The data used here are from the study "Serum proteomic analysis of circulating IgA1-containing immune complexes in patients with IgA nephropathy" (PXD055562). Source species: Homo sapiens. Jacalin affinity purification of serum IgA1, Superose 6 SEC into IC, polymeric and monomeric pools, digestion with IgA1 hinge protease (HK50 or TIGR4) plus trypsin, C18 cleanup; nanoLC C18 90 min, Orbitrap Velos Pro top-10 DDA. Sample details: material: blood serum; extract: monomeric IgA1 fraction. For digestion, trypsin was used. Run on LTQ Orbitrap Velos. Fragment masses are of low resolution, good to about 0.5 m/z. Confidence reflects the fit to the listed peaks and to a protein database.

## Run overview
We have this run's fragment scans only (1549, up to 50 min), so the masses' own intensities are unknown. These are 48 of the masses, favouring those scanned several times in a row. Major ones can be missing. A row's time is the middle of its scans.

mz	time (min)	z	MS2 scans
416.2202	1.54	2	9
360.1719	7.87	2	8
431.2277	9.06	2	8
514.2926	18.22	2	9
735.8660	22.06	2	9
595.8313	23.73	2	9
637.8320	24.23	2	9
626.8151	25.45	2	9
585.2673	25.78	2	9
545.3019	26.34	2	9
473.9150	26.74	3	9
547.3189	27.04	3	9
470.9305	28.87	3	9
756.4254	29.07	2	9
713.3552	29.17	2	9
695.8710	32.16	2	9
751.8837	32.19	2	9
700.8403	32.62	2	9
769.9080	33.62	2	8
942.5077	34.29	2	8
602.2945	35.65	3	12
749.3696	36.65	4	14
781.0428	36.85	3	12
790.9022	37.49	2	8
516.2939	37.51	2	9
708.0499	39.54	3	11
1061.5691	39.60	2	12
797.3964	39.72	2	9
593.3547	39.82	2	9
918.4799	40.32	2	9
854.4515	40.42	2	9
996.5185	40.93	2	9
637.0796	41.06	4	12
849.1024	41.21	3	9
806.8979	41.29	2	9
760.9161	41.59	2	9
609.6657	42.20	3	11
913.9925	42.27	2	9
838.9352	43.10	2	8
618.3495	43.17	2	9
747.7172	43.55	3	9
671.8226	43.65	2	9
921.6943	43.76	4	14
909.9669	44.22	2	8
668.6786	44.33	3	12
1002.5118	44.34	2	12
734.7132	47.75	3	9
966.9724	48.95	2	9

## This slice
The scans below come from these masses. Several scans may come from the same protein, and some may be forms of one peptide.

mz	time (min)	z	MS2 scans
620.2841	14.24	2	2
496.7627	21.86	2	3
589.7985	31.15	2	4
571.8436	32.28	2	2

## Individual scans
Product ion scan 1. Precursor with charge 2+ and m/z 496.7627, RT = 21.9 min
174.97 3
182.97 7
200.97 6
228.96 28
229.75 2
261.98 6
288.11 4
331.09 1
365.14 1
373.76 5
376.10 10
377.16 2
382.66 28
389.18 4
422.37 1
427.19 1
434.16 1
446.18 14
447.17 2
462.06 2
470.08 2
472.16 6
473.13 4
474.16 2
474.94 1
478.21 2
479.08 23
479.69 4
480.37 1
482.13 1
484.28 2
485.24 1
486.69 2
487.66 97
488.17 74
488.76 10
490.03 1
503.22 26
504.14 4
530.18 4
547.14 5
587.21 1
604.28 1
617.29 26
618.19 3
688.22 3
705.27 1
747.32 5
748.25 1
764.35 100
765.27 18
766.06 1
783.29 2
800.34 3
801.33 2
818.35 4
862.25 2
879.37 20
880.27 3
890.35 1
Candidate: VEM(ox)LNKSR
Confidence in the match: fairly high
Close rivals: none in contention
Protein: Activating transcription factor 7-interacting protein 2 (ATF7IP2, Q5U623)
Assignments: 174.97 = y1; 200.97 = a2; 228.96 = b2; 261.98 = y2; 376.10 = b3; 377.16 = b3 iso1; 382.66 = y6^2; 487.66 = prec-18^2; 617.29 = y5; 618.19 = y5 iso1; 747.32 = y6-17; 748.25 = y6-17 iso1; 764.35 = y6; 765.27 = y6 iso1; 800.34 = b7-18; 818.35 = b7

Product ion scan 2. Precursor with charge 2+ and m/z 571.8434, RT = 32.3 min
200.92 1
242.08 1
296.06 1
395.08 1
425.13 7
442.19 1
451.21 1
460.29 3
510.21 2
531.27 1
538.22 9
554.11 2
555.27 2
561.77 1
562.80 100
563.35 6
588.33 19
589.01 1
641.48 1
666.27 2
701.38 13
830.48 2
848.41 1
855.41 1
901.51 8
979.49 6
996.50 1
Candidate: KLAIQEAELK
Confidence in the match: high
Close rivals: none in contention
Protein: Dynein axonemal heavy chain 17 (DNAH17, Q9UFH2)
Assignments: 460.29 = y4; 554.11 = b5; 562.80 = prec-18^2; 666.27 = b6-17; 830.48 = y7; 901.51 = y8; 979.49 = b9-17

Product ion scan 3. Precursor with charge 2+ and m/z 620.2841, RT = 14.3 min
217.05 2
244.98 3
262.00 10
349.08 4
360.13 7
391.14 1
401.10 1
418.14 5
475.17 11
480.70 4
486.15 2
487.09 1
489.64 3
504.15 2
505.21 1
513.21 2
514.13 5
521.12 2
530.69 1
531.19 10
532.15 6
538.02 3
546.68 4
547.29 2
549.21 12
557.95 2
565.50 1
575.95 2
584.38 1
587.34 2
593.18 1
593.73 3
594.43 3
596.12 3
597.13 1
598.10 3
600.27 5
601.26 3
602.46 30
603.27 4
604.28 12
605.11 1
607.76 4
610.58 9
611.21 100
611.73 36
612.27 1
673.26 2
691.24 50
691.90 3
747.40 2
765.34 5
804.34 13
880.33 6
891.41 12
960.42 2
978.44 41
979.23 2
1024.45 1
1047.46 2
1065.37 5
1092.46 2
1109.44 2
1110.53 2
Candidate: NFSSLDSGAGER
Confidence in the match: high
Close rivals: none in contention
Protein: Xylosyltransferase 1 (XYLT1, Q86Y38)
Assignments: 244.98 = b2-17; 262.00 = b2; 349.08 = b3; 418.14 = b4-18; 480.70 = y10-18^2; 489.64 = y10^2; 531.19 = b5-18; 549.21 = b5; 611.21 = prec-18^2; 691.24 = y7; 804.34 = y8; 891.41 = y9; 960.42 = y10-18; 978.44 = y10; 1065.37 = b11

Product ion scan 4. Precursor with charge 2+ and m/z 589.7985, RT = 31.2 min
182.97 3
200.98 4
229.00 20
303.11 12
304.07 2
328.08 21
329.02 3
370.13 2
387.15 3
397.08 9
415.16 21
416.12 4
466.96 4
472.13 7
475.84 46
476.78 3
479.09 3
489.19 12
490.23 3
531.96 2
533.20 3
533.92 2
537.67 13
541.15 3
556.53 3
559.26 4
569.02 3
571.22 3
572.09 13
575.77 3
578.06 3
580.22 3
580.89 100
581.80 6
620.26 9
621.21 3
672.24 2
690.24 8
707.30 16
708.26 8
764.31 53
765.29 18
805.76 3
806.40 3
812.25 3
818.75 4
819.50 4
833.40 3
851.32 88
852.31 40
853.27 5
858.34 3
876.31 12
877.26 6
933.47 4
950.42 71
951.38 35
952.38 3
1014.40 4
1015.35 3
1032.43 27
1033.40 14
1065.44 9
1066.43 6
Candidate: IDVSGSMWGVK
Confidence in the match: high
Close rivals: none in contention
Protein: Inter-alpha-trypsin inhibitor heavy chain H2 (ITIH2, P19823)
Assignments: 200.98 = a2; 229.00 = b2; 303.11 = y3; 328.08 = b3; 387.15 = a4; 397.08 = b4-18; 415.16 = b4; 416.12 = b4 iso1; 472.13 = b5; 475.84 = y9^2; 489.19 = y4; 490.23 = y4 iso1; 533.20 = y10^2; 541.15 = b6-18; 559.26 = b6; 580.89 = prec-18^2; 620.26 = y5; 621.21 = y5 iso1; 672.24 = b7-18; 707.30 = y6; 708.26 = y6 iso1; 764.31 = y7; 765.29 = y7 iso1; 833.40 = y8-18; 851.32 = y8; 852.31 = y8 iso1; 858.34 = b8-18; 876.31 = b8; 877.26 = b8 iso1; 950.42 = y9; 951.38 = y9 iso1; 1014.40 = b10-18; 1015.35 = b10-18 iso1; 1032.43 = b10; 1033.40 = b10 iso1; 1065.44 = y10; 1066.43 = y10 iso1

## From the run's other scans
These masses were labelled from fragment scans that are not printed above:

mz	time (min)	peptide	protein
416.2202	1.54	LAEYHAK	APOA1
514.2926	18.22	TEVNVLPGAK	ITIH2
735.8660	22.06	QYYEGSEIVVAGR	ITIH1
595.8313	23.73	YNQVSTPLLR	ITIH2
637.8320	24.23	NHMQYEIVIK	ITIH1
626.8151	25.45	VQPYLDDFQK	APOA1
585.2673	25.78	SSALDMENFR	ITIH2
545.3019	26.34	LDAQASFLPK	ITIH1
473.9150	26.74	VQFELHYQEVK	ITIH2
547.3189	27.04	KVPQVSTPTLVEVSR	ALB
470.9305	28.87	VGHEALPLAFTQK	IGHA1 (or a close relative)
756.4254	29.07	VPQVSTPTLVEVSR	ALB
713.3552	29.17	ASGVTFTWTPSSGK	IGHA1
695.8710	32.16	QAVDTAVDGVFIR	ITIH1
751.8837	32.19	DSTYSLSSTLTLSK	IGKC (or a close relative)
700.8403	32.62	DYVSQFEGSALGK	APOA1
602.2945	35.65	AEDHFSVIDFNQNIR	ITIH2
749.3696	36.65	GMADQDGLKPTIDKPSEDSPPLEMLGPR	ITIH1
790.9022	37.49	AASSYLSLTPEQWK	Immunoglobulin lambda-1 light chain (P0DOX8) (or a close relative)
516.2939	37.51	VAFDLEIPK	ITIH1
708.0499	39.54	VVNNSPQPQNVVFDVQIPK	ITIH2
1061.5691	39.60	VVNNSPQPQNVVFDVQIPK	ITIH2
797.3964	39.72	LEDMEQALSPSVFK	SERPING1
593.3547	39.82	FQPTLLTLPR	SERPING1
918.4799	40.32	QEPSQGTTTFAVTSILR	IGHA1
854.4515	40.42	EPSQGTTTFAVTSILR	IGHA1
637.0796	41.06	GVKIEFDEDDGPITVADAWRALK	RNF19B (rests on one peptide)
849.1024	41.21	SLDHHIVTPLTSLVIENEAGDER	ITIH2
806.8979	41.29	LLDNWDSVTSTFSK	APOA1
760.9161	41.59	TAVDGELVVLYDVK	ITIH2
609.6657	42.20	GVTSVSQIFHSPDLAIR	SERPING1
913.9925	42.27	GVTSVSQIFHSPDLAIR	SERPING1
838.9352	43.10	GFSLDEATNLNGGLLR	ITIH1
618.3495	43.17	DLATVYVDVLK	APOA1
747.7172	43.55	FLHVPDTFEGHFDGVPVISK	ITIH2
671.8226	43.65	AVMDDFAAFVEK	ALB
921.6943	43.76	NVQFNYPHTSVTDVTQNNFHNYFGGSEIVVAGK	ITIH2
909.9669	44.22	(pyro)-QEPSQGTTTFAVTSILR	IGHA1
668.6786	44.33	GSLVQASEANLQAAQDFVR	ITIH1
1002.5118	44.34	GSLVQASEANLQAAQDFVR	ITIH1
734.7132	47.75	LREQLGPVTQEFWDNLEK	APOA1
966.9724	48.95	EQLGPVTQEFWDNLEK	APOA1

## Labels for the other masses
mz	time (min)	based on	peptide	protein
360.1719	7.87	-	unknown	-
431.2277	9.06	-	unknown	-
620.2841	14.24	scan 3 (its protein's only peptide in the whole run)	NFSSLDSGAGER	XYLT1 (rests on one peptide)
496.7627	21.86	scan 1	VEM(ox)LNKSR	ATF7IP2
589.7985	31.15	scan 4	IDVSGSMWGVK	ITIH2
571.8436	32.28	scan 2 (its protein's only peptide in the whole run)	KLAIQEAELK	DNAH17 (rests on one peptide)
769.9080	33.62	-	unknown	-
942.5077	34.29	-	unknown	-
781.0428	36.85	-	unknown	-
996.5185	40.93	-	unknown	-